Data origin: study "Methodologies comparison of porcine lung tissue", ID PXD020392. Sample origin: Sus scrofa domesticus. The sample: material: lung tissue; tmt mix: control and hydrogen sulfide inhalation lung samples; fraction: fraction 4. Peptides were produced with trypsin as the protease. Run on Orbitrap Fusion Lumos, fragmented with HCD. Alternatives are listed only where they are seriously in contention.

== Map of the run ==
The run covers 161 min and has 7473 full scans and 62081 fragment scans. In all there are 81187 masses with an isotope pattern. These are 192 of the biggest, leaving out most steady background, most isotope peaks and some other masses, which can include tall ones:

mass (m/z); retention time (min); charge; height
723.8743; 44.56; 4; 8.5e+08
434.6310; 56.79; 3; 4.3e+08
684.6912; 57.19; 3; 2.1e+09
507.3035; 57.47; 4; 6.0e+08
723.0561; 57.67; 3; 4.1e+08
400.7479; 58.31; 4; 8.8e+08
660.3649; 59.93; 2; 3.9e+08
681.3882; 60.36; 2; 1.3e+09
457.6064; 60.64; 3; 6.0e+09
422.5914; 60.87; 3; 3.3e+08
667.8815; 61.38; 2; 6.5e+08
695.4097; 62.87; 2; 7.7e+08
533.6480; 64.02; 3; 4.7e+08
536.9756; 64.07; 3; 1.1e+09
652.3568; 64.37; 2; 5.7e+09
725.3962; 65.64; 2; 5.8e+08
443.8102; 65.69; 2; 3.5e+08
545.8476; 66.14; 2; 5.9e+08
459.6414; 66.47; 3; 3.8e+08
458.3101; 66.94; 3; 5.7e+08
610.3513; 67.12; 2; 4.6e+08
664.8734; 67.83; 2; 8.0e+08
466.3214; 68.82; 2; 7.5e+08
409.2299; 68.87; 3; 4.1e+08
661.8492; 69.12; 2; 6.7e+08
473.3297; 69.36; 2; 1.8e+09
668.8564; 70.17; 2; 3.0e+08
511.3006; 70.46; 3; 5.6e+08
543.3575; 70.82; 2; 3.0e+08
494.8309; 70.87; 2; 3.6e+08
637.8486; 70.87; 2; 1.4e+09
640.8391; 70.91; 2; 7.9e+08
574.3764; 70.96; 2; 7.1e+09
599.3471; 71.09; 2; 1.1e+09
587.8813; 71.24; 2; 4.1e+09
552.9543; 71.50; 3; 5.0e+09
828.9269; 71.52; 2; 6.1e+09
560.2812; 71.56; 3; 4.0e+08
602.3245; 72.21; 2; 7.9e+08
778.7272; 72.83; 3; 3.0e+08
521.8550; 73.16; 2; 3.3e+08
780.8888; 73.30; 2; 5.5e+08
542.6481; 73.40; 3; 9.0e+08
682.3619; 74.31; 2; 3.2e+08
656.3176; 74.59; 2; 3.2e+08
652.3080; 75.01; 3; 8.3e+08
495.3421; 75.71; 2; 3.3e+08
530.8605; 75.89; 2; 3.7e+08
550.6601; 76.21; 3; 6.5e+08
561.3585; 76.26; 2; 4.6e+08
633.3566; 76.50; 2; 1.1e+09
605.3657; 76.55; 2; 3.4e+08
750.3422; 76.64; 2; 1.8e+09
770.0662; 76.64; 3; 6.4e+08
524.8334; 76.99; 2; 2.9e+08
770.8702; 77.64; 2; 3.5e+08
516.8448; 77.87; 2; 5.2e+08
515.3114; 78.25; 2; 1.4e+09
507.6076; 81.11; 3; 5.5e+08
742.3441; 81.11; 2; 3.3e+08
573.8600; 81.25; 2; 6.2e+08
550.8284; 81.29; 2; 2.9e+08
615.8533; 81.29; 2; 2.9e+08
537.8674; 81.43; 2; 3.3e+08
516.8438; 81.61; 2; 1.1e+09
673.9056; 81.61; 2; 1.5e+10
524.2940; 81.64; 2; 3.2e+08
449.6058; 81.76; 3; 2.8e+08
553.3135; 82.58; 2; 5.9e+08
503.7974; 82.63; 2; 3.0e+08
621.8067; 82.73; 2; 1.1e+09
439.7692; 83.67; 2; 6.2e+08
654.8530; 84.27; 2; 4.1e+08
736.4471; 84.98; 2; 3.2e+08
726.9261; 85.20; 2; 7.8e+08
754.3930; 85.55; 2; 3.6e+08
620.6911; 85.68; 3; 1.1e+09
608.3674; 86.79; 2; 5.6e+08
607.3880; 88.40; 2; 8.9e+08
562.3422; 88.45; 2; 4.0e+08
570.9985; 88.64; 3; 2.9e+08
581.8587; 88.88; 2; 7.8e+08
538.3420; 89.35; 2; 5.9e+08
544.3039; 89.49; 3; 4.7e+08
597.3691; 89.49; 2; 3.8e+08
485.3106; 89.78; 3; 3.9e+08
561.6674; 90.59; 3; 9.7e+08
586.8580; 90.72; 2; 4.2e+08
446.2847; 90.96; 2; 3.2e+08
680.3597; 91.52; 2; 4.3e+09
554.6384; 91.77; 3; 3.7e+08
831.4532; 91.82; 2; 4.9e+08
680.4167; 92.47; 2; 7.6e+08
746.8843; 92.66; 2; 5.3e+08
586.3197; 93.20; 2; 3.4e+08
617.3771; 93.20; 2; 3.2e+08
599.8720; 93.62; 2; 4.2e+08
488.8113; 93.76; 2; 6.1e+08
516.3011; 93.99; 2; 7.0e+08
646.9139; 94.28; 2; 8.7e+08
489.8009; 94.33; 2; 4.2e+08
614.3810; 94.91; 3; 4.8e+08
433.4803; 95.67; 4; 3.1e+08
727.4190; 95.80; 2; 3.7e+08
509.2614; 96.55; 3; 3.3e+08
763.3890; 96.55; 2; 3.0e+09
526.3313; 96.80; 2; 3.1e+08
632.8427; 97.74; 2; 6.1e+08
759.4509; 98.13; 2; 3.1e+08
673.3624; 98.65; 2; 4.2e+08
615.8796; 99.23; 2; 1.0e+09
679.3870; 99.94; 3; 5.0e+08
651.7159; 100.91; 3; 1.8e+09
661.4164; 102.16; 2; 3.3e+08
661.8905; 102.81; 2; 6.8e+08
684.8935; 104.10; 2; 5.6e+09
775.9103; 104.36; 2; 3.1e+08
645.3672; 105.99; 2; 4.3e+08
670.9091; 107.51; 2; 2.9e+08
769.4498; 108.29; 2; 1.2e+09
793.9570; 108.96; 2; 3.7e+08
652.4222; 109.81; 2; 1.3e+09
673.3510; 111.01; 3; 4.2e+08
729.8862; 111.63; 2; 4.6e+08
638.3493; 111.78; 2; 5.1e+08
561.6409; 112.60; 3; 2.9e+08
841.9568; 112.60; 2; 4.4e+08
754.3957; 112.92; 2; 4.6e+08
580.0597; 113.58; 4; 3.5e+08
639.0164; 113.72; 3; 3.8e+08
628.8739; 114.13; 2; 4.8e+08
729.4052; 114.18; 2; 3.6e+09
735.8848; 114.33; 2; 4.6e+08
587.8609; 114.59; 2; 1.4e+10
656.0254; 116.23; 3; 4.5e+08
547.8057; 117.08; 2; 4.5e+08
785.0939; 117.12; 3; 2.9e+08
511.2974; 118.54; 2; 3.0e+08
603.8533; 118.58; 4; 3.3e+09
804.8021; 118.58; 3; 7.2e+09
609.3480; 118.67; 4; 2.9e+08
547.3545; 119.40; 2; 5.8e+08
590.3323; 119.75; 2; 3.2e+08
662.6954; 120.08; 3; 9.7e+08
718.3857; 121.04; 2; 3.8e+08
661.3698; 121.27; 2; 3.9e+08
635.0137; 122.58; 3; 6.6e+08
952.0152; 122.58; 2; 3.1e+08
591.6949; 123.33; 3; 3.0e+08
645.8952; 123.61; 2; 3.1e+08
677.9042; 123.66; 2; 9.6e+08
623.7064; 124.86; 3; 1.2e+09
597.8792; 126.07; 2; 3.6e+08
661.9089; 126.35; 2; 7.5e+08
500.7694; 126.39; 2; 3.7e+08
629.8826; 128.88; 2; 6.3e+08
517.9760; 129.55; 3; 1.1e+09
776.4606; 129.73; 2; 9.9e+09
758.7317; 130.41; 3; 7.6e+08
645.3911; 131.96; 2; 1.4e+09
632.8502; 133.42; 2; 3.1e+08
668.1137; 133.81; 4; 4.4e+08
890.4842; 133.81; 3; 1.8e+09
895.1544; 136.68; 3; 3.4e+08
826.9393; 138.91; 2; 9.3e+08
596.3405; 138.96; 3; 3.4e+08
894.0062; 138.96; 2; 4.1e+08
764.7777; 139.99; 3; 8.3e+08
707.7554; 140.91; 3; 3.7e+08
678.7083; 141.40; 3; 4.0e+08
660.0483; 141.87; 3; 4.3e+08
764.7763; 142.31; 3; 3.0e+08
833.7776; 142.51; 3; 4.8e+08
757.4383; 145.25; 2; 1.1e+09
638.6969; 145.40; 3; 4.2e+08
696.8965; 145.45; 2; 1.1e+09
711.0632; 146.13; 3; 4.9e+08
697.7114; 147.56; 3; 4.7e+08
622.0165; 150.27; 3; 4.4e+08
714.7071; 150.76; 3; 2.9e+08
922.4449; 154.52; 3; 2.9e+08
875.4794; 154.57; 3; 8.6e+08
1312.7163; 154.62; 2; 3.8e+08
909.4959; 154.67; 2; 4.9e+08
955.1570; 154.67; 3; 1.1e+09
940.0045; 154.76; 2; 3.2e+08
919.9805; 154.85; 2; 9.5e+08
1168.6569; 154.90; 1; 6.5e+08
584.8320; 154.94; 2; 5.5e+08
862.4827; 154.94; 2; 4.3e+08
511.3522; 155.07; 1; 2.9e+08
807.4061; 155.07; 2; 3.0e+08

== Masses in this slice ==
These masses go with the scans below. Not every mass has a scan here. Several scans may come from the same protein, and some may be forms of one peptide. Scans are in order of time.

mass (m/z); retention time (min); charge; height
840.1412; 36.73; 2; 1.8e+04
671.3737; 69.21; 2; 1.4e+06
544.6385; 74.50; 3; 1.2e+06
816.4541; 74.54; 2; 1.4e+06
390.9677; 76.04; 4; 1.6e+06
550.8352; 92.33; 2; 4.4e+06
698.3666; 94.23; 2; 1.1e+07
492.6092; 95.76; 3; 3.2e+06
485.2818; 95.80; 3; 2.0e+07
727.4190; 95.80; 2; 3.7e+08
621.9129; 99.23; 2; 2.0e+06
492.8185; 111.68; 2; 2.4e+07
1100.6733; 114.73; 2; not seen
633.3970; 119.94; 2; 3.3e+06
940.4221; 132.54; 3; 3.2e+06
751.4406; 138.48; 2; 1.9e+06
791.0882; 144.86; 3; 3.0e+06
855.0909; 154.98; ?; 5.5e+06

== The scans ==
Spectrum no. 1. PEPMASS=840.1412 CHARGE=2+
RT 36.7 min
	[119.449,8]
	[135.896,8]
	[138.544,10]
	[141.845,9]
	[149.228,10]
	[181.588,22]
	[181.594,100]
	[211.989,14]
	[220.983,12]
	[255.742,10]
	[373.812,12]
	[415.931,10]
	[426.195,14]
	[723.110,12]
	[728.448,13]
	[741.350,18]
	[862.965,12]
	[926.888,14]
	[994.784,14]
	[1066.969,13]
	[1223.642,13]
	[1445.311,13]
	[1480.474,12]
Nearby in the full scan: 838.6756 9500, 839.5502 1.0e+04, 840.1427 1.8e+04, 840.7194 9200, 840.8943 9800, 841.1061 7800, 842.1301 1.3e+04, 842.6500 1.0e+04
Proposed peptide: unidentified

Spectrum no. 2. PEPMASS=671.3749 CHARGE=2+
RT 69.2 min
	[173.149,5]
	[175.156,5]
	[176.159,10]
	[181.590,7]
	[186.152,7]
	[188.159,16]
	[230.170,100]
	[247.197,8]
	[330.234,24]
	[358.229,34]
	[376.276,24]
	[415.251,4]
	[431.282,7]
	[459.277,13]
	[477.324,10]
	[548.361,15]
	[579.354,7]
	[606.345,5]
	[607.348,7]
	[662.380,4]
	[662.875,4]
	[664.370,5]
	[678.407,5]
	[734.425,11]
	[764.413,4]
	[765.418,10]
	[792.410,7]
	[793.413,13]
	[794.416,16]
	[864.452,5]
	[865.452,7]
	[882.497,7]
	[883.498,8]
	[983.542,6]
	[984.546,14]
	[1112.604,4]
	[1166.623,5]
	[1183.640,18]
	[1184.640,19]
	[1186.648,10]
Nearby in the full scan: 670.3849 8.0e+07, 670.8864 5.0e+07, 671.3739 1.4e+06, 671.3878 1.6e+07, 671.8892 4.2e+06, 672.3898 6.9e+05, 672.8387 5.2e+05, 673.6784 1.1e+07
Proposed peptide: [+229.1629]-SAASSFGEK[+229.1629]
Estimated confidence: weak
Competing matches: [+229.1629]-SFQDSATK[+229.1629], very weak
The evidence is split between these peptides.
From: Mediator of RNA polymerase II transcription subunit 16 (MED16, F1S6T0), if the peptide is right
Marked peaks, taking the likeliest candidate:
230.170 tag ion
376.276 y1
431.282 a3
459.277 b3
662.380 p-H2O(2+)
865.452 y6-H2O
Probably mixed in: [+229.1629]-QTFGEATK[+229.1629]/2 at m/z 670.38, with y2 477.324, y3 548.361, b3 606.345, y5 734.425, b5 792.410

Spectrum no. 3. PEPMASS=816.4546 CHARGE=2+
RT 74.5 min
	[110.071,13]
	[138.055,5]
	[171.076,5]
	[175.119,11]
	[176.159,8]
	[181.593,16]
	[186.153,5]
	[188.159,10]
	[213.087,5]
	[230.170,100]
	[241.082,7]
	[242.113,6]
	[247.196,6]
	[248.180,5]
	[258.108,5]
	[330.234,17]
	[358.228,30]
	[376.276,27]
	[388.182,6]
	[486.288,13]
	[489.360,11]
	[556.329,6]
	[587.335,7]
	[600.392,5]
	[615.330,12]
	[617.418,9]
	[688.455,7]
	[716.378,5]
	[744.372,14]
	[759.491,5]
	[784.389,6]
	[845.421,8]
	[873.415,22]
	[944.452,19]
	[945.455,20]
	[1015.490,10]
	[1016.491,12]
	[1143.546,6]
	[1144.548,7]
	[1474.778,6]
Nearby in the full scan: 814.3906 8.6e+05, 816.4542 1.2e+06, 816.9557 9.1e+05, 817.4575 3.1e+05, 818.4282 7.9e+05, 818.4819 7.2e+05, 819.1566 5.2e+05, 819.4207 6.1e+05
Proposed peptide: [+229.1629]-QQEEEAAQLK[+229.1629]
Estimated confidence: very strong
Competing matches: none in contention
From: Regulator of nonsense transcripts 2 (A0A8D1CSC4)
Marked peaks:
230.170 tag ion
258.108 int. QE
330.234 a1
358.228 b1
376.276 y1
486.288 b2
489.360 y2
587.335 a3
600.392 y3-NH3
615.330 b3
617.418 y3
688.455 y4
716.378 a4
744.372 b4
759.491 y5
845.421 a5
873.415 b5
944.452 b6
945.455 b6 M+1
1015.490 b7
1016.491 b7 M+1
1143.546 b8
1144.548 b8 M+1

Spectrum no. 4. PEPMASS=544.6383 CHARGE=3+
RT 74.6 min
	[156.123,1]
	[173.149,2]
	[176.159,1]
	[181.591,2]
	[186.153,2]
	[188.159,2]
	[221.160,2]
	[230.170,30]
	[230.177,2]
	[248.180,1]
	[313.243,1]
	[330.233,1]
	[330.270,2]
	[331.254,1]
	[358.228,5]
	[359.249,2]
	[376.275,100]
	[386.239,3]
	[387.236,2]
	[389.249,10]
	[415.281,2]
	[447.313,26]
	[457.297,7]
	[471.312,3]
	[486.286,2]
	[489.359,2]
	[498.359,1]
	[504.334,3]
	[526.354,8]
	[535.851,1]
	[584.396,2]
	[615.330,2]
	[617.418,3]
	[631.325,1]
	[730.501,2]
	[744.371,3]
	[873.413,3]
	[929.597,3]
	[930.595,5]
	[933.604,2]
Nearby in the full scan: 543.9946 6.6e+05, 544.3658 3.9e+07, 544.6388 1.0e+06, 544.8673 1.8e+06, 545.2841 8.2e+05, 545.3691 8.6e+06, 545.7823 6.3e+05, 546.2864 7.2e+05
Same neutral mass as scan 3, in a different charge state and at about the same time. Recurring here: scan 3's b1, b2, b3, b4, b5, y1, y2 and y3.
Proposed peptide: [+229.1629]-QQEEEAAQLK[+229.1629]
Estimated confidence: very strong
Competing matches: none in contention
From: Regulator of nonsense transcripts 2 (A0A8D1CSC4)
Marked peaks:
230.170 tag ion
330.233 a1
358.228 b1
359.249 y1-NH3
376.275 y1
486.286 b2
489.359 y2
615.330 b3
617.418 y3
744.371 b4
873.413 b5

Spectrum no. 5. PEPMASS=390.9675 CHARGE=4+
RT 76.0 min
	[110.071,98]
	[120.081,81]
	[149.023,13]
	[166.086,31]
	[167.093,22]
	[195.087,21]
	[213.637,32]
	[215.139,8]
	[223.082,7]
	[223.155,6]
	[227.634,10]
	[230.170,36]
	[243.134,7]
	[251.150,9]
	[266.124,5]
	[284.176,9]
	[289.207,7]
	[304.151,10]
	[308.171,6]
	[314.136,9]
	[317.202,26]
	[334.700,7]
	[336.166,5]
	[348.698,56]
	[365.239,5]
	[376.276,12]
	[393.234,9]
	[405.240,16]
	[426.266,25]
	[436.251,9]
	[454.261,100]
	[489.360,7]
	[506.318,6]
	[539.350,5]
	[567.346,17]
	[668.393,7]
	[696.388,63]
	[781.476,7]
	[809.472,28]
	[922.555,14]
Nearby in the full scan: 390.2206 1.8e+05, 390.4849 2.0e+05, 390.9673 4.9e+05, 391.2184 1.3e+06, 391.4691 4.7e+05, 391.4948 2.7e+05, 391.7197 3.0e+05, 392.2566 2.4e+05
Proposed peptide: [+229.1629]-SHIEIIHGHAAF
Estimated confidence: very strong
Competing matches: none in contention
From: Glutathione reductase (GSR, A0A8D1Q9F8)
Marked peaks:
110.071 immonium H
120.081 immonium F
166.086 y1
167.093 int. HG-CO
195.087 int. HG
215.139 int. IE-CO
223.155 int. HI-CO
227.634 b2(2+)
230.170 tag ion
243.134 int. IE
251.150 int. HI
266.124 int. GHA
284.176 b3(2+)
289.207 a1
308.171 int. IHG
317.202 b1
348.698 b4(2+)
405.240 b5(2+)
426.266 a2
436.251 b2-H2O
454.261 b2
539.350 a3
567.346 b3
668.393 a4
696.388 b4
781.476 a5
809.472 b5
922.555 b6

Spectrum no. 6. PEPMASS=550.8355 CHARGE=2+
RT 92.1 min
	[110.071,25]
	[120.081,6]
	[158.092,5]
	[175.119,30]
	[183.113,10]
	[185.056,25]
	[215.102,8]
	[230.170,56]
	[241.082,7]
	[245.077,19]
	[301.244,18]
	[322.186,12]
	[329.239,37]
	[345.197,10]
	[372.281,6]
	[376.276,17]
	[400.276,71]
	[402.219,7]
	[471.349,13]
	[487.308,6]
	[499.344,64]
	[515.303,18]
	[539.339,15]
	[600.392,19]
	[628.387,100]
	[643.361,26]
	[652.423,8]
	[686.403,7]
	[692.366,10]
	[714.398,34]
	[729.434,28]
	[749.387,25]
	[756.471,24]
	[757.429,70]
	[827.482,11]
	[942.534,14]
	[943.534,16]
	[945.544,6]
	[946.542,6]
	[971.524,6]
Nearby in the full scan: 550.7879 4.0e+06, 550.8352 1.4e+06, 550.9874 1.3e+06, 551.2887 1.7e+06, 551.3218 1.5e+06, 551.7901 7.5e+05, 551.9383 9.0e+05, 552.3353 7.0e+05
Proposed peptide: [+229.1629]-DGIQALVR
Estimated confidence: very strong
Competing matches: none in contention
From: F-box and leucine rich repeat protein 20 (FBXL20, A0A8W4FHU9)
Marked peaks:
158.092 y1-NH3
175.119 y1
230.170 tag ion
345.197 b1
402.219 b2
487.308 a3
515.303 b3
643.361 b4
686.403 a5
714.398 b5
756.471 y7
827.482 b6

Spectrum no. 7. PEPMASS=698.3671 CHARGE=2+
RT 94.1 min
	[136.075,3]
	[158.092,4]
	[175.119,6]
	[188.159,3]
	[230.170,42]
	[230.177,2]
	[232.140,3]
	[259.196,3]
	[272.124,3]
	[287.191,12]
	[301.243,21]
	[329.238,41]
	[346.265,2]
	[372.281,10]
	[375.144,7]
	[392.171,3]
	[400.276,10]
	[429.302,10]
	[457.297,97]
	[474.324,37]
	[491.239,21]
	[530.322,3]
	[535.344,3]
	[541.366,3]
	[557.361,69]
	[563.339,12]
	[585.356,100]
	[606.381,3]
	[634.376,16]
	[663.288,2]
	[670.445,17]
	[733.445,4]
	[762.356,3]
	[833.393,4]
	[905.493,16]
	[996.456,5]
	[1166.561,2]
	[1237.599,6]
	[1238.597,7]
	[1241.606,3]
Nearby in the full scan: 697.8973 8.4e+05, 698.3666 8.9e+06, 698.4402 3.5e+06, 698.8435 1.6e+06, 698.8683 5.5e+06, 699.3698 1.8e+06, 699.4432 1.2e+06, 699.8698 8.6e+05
Proposed peptide: [+229.1629]-GIYAVGDVC[+57.0215]GR
Estimated confidence: very strong
Competing matches: none in contention
From: Glutathione reductase (GSR, A0A8D1Q9F8)
Marked peaks:
136.075 immonium Y
158.092 y1-NH3
175.119 y1
230.170 tag ion
232.140 y2
259.196 a1
272.124 int. VGD
287.191 b1
372.281 a2
375.144 y3-NH3
392.171 y3
400.276 b2
491.239 y4
535.344 a3
563.339 b3
606.381 a4
634.376 b4
663.288 y6
733.445 b5
762.356 y7
833.393 y8
905.493 b7
996.456 y9

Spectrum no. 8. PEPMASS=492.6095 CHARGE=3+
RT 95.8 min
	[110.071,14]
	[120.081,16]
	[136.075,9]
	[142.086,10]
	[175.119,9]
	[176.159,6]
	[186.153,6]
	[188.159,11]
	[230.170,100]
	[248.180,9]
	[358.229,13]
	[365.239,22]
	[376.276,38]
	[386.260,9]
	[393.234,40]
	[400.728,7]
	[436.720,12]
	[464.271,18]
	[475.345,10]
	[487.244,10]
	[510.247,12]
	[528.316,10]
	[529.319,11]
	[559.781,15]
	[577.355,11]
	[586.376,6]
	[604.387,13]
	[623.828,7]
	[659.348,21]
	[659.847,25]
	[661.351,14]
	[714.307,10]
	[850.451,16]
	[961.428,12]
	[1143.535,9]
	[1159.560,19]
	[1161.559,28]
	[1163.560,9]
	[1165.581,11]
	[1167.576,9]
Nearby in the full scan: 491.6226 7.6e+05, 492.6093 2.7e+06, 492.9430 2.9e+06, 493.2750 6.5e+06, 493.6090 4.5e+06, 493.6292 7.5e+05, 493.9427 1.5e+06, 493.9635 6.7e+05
Proposed peptide: [+229.1629]-YALTGDEVK[+229.1629], carrying a sodium ion in place of a proton (+21.982 Da) at an undetermined site
Estimated confidence: strong
Competing matches: none in contention
From: 40S ribosomal protein S4 (A0A8D1GVT0)
Marked peaks:
136.075 immonium Y
230.170 tag ion
365.239 a1
376.276 y1
393.234 b1
464.271 b2
475.345 y2
577.355 b3
586.376 y3-H2O
604.387 y3

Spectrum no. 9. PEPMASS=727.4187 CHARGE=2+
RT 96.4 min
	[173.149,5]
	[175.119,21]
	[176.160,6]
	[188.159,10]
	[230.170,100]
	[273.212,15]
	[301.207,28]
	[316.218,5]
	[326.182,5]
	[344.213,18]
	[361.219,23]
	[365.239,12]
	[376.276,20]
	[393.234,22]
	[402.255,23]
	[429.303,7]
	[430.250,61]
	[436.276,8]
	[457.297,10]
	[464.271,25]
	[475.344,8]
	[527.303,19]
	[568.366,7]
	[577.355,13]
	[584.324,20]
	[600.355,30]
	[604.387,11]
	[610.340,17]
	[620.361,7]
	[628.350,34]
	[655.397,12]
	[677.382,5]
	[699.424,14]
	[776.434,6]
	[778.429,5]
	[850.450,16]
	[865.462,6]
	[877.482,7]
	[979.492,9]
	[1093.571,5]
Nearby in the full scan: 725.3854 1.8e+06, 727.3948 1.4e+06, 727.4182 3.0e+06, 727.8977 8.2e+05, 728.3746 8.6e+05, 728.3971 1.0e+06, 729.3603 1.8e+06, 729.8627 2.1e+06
Compared with scan 8, this peptide measures about 21.98 Da lighter. The peaks in common include scan 8's b1, b2, b3, y1, y2 and y3.
Proposed peptide: [+229.1629]-YALTGDEVK[+229.1629]
Estimated confidence: very strong
Competing matches: none in contention
From: 40S ribosomal protein S4 (A0A8D1GVT0)
Marked peaks:
230.170 tag ion
365.239 a1
376.276 y1
393.234 b1
436.276 a2
464.271 b2
475.344 y2
577.355 b3
604.387 y3
776.434 y5
850.450 b6
877.482 y6
979.492 b7
Probably mixed in: [+229.1629]-NLYGTSIDSVR/2 at m/z 727.40, with y1 175.119, y3 361.219, b2 457.297, b3 620.361, b4 677.382, b5 778.429, b6 865.462, b8 1093.571

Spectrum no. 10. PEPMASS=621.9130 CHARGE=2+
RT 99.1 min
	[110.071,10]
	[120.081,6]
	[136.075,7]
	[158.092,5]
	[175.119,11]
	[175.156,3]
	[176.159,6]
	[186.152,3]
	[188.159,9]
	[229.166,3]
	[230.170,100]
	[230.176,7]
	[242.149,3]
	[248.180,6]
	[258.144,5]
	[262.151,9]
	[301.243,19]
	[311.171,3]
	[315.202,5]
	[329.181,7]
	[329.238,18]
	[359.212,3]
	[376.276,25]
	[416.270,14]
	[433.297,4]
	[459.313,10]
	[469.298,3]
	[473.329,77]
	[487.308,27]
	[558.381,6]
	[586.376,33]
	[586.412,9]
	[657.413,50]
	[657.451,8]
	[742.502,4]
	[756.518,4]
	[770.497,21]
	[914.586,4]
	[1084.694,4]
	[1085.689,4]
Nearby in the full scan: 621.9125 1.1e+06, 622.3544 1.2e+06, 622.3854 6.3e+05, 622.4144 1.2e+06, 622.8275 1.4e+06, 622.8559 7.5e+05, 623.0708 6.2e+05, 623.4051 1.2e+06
Proposed peptide: [+229.1629]-VSAVALPK[+229.1629]
Estimated confidence: very strong
Competing matches: none in contention
From: Mediator of RNA polymerase II transcription subunit 16 (MED16, F1S6T0)
Marked peaks:
230.170 tag ion
242.149 int. AVA
258.144 int. SAV
301.243 a1
329.181 int. SAVA
329.238 b1
376.276 y1
416.270 b2
459.313 a3
469.298 b3-H2O
473.329 y2
487.308 b3
558.381 a4
586.376 b4
586.412 y3
657.413 b5
657.451 y4
742.502 a6
756.518 y5
770.497 b6
914.586 y7

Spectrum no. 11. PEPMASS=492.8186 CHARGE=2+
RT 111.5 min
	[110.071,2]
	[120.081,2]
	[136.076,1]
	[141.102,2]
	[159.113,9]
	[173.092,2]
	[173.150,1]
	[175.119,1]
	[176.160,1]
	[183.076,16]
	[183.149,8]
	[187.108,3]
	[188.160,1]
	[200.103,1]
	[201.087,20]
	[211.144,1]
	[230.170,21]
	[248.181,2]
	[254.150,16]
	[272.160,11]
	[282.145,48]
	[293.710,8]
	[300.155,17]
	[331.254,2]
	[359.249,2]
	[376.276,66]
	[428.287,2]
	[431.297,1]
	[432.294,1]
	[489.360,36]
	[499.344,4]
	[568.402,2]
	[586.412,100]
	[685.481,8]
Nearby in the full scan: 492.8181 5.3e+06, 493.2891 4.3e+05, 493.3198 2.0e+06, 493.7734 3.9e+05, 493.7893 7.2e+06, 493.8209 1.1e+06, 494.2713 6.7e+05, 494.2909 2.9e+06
Proposed peptide: [+42.0106]-ASVVPLK[+229.1629]
Estimated confidence: strong
Competing matches: none in contention
From: ATP synthase F(0) complex subunit f, mitochondrial (ATP5MF, Q95339)
Marked peaks:
159.113 int. SV-CO
173.092 a2
183.076 b2-H2O
183.149 int. PL-CO
187.108 int. SV
201.087 b2
211.144 int. PL
230.170 tag ion
272.160 a3
282.145 b3-H2O
300.155 b3
359.249 y1-NH3
376.276 y1
489.360 y2
568.402 y3-H2O
586.412 y3
685.481 y4

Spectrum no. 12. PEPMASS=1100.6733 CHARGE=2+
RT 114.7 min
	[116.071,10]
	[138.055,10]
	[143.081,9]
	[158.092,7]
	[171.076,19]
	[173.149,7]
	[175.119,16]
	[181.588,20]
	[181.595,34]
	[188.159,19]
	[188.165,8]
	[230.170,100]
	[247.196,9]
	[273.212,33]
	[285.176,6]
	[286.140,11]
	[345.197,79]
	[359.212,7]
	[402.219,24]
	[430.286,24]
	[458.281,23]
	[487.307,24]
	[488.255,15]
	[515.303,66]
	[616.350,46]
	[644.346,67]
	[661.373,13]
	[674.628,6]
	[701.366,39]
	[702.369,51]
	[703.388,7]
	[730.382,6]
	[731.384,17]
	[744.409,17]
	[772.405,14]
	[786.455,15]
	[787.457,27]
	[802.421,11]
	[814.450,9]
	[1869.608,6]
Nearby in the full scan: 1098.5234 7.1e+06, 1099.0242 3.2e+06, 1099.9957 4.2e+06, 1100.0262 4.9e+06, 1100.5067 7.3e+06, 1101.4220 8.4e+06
Proposed peptide: no confident match

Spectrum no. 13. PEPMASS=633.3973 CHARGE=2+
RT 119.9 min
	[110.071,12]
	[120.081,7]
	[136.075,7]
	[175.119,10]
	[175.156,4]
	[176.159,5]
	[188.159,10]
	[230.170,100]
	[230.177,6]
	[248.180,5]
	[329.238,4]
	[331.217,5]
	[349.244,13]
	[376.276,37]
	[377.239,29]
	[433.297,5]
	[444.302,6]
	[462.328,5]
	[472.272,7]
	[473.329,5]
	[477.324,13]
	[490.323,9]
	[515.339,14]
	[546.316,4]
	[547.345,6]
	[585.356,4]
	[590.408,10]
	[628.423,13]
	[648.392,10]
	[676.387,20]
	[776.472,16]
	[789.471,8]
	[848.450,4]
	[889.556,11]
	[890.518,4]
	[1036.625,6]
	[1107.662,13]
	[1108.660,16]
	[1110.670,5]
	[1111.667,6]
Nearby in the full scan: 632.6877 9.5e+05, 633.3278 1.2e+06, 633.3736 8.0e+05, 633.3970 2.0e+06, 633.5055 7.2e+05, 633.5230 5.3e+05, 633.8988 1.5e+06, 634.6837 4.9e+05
Proposed peptide: [+229.1629]-FIGELTK[+229.1629]
Estimated confidence: very strong
Competing matches: none in contention
From: Regulator of nonsense transcripts 2 (A0A8D1CSC4)
Marked peaks:
120.081 immonium F
230.170 tag ion
349.244 a1
376.276 y1
377.239 b1
462.328 a2
477.324 y2
490.323 b2
547.345 b3
590.408 y3
648.392 a4
676.387 b4
776.472 y5
789.471 b5
889.556 y6
890.518 b6

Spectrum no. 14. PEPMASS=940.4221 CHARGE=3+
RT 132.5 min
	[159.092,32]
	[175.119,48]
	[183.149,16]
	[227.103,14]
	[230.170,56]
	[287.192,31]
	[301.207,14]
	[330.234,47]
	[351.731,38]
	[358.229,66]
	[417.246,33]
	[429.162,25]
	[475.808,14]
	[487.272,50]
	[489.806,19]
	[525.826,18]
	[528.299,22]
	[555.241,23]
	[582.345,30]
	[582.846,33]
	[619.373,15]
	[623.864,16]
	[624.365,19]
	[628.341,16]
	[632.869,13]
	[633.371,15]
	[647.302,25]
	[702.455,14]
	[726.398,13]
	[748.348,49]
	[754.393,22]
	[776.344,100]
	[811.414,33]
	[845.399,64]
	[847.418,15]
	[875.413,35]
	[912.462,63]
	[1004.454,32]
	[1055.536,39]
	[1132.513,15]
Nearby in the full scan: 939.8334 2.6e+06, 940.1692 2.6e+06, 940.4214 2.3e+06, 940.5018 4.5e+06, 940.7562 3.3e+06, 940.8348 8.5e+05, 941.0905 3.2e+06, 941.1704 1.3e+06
Proposed peptide: [+229.1629]-AADC[+57.0215]EVEQWDSDEPIPSEDLER
Estimated confidence: very strong
Competing matches: none in contention
From: Glyoxylate reductase/hydroxypyruvate reductase (GRHPR, A0A4X1VCF5)
Marked peaks:
159.092 immonium W
175.119 y1
227.103 int. EP
230.170 tag ion
301.207 b1
417.246 y3
429.162 int. SDEP
487.272 b3
647.302 b4
748.348 y6
776.344 b5
845.399 y7
847.418 a6
875.413 b6
1004.454 b7
1055.536 y9
1132.513 b8

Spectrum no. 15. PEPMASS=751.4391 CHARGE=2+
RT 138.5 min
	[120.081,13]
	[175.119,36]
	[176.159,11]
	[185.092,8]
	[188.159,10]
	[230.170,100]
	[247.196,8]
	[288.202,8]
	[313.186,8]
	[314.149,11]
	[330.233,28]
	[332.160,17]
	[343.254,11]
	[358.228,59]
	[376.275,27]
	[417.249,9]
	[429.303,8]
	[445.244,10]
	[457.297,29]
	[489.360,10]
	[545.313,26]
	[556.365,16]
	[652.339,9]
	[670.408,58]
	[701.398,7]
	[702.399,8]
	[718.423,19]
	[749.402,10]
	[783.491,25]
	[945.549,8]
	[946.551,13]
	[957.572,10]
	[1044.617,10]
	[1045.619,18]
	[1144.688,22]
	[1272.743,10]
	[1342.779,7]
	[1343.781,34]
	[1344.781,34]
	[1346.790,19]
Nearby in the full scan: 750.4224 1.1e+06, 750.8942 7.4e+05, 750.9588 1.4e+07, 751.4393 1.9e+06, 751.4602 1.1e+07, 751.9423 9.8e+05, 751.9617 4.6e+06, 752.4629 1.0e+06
Proposed peptide: [+229.1629]-FGSLDTYLK[+229.1629]
Estimated confidence: moderate
Competing matches: none in contention
From: Tyrosine-protein kinase JAK2 (JAK2, O19064), if the peptide is right
Marked peaks:
120.081 immonium F
230.170 tag ion
376.275 y1
489.360 y2
749.402 b5
Probably mixed in: [+229.1629]-QVVNIPSFIVR/2 at m/z 750.96, with y1 175.119, b2 457.297, b3 556.365, b4 670.408, y6 718.423, b5 783.491, y8 945.549, y9 1044.617

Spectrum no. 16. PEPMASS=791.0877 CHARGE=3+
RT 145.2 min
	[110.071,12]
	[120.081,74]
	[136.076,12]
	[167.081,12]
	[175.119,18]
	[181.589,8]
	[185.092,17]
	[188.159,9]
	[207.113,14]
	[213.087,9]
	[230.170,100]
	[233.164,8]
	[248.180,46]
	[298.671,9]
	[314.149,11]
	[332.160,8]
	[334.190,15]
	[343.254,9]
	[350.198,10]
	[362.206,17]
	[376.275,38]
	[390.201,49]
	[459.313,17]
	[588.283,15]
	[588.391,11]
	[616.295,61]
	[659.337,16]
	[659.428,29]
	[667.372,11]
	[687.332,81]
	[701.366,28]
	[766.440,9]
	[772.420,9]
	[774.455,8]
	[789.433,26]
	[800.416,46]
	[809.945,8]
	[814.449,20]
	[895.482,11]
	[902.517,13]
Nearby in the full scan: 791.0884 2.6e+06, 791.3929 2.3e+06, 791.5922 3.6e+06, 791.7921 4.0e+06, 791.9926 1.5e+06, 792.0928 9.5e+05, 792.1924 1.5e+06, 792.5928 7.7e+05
Proposed peptide: [+229.1629]-NEDLIFNESLGQGTFTK[+229.1629]
Estimated confidence: strong
Competing matches: none in contention
From: Tyrosine-protein kinase JAK2 (JAK2, O19064)
Marked peaks:
120.081 immonium F
230.170 tag ion
376.275 y1
459.313 y2-H2O
588.283 b3
701.366 b4
814.449 b5

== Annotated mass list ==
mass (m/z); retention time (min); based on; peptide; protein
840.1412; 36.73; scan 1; unlabelled; -
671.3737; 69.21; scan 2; [+229.1629]-SAASSFGEK[+229.1629] (only a guess); MED16, if the peptide is right
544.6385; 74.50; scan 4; [+229.1629]-QQEEEAAQLK[+229.1629]; Regulator of nonsense transcripts 2 (A0A8D1CSC4)
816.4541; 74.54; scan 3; [+229.1629]-QQEEEAAQLK[+229.1629]; Regulator of nonsense transcripts 2 (A0A8D1CSC4)
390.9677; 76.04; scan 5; [+229.1629]-SHIEIIHGHAAF; GSR
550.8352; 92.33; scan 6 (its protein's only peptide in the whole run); [+229.1629]-DGIQALVR; FBXL20 (rests on one peptide)
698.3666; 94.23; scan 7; [+229.1629]-GIYAVGDVC[+57.0215]GR; GSR
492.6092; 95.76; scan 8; [+229.1629]-YALTGDEVK[+229.1629] with a sodium ion in place of a proton (+21.982 Da) (unlocalised); 40S ribosomal protein S4 (A0A8D1GVT0)
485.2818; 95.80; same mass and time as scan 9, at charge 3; [+229.1629]-YALTGDEVK[+229.1629]; 40S ribosomal protein S4 (A0A8D1GVT0)
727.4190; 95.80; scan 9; [+229.1629]-YALTGDEVK[+229.1629]; 40S ribosomal protein S4 (A0A8D1GVT0)
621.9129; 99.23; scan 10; [+229.1629]-VSAVALPK[+229.1629]; MED16
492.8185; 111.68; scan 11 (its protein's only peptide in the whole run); [+42.0106]-ASVVPLK[+229.1629]; ATP5MF (rests on one peptide)
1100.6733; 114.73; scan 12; unlabelled; -
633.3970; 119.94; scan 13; [+229.1629]-FIGELTK[+229.1629]; Regulator of nonsense transcripts 2 (A0A8D1CSC4)
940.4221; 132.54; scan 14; [+229.1629]-AADC[+57.0215]EVEQWDSDEPIPSEDLER; GRHPR
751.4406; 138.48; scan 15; [+229.1629]-FGSLDTYLK[+229.1629] (uncertain); JAK2, if the peptide is right
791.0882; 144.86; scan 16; [+229.1629]-NEDLIFNESLGQGTFTK[+229.1629]; JAK2
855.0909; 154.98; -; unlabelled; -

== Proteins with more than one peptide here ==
- Scans 3, 4 and 13: 2 peptides of Regulator of nonsense transcripts 2 (A0A8D1CSC4). These scans cover residues 112-121 and 668-674 of its 1378 residues.
- Scans 5 and 7: 2 peptides of Glutathione reductase (GSR, A0A8D1Q9F8). These scans cover residues 162-173 and 366-376 of its 519 residues.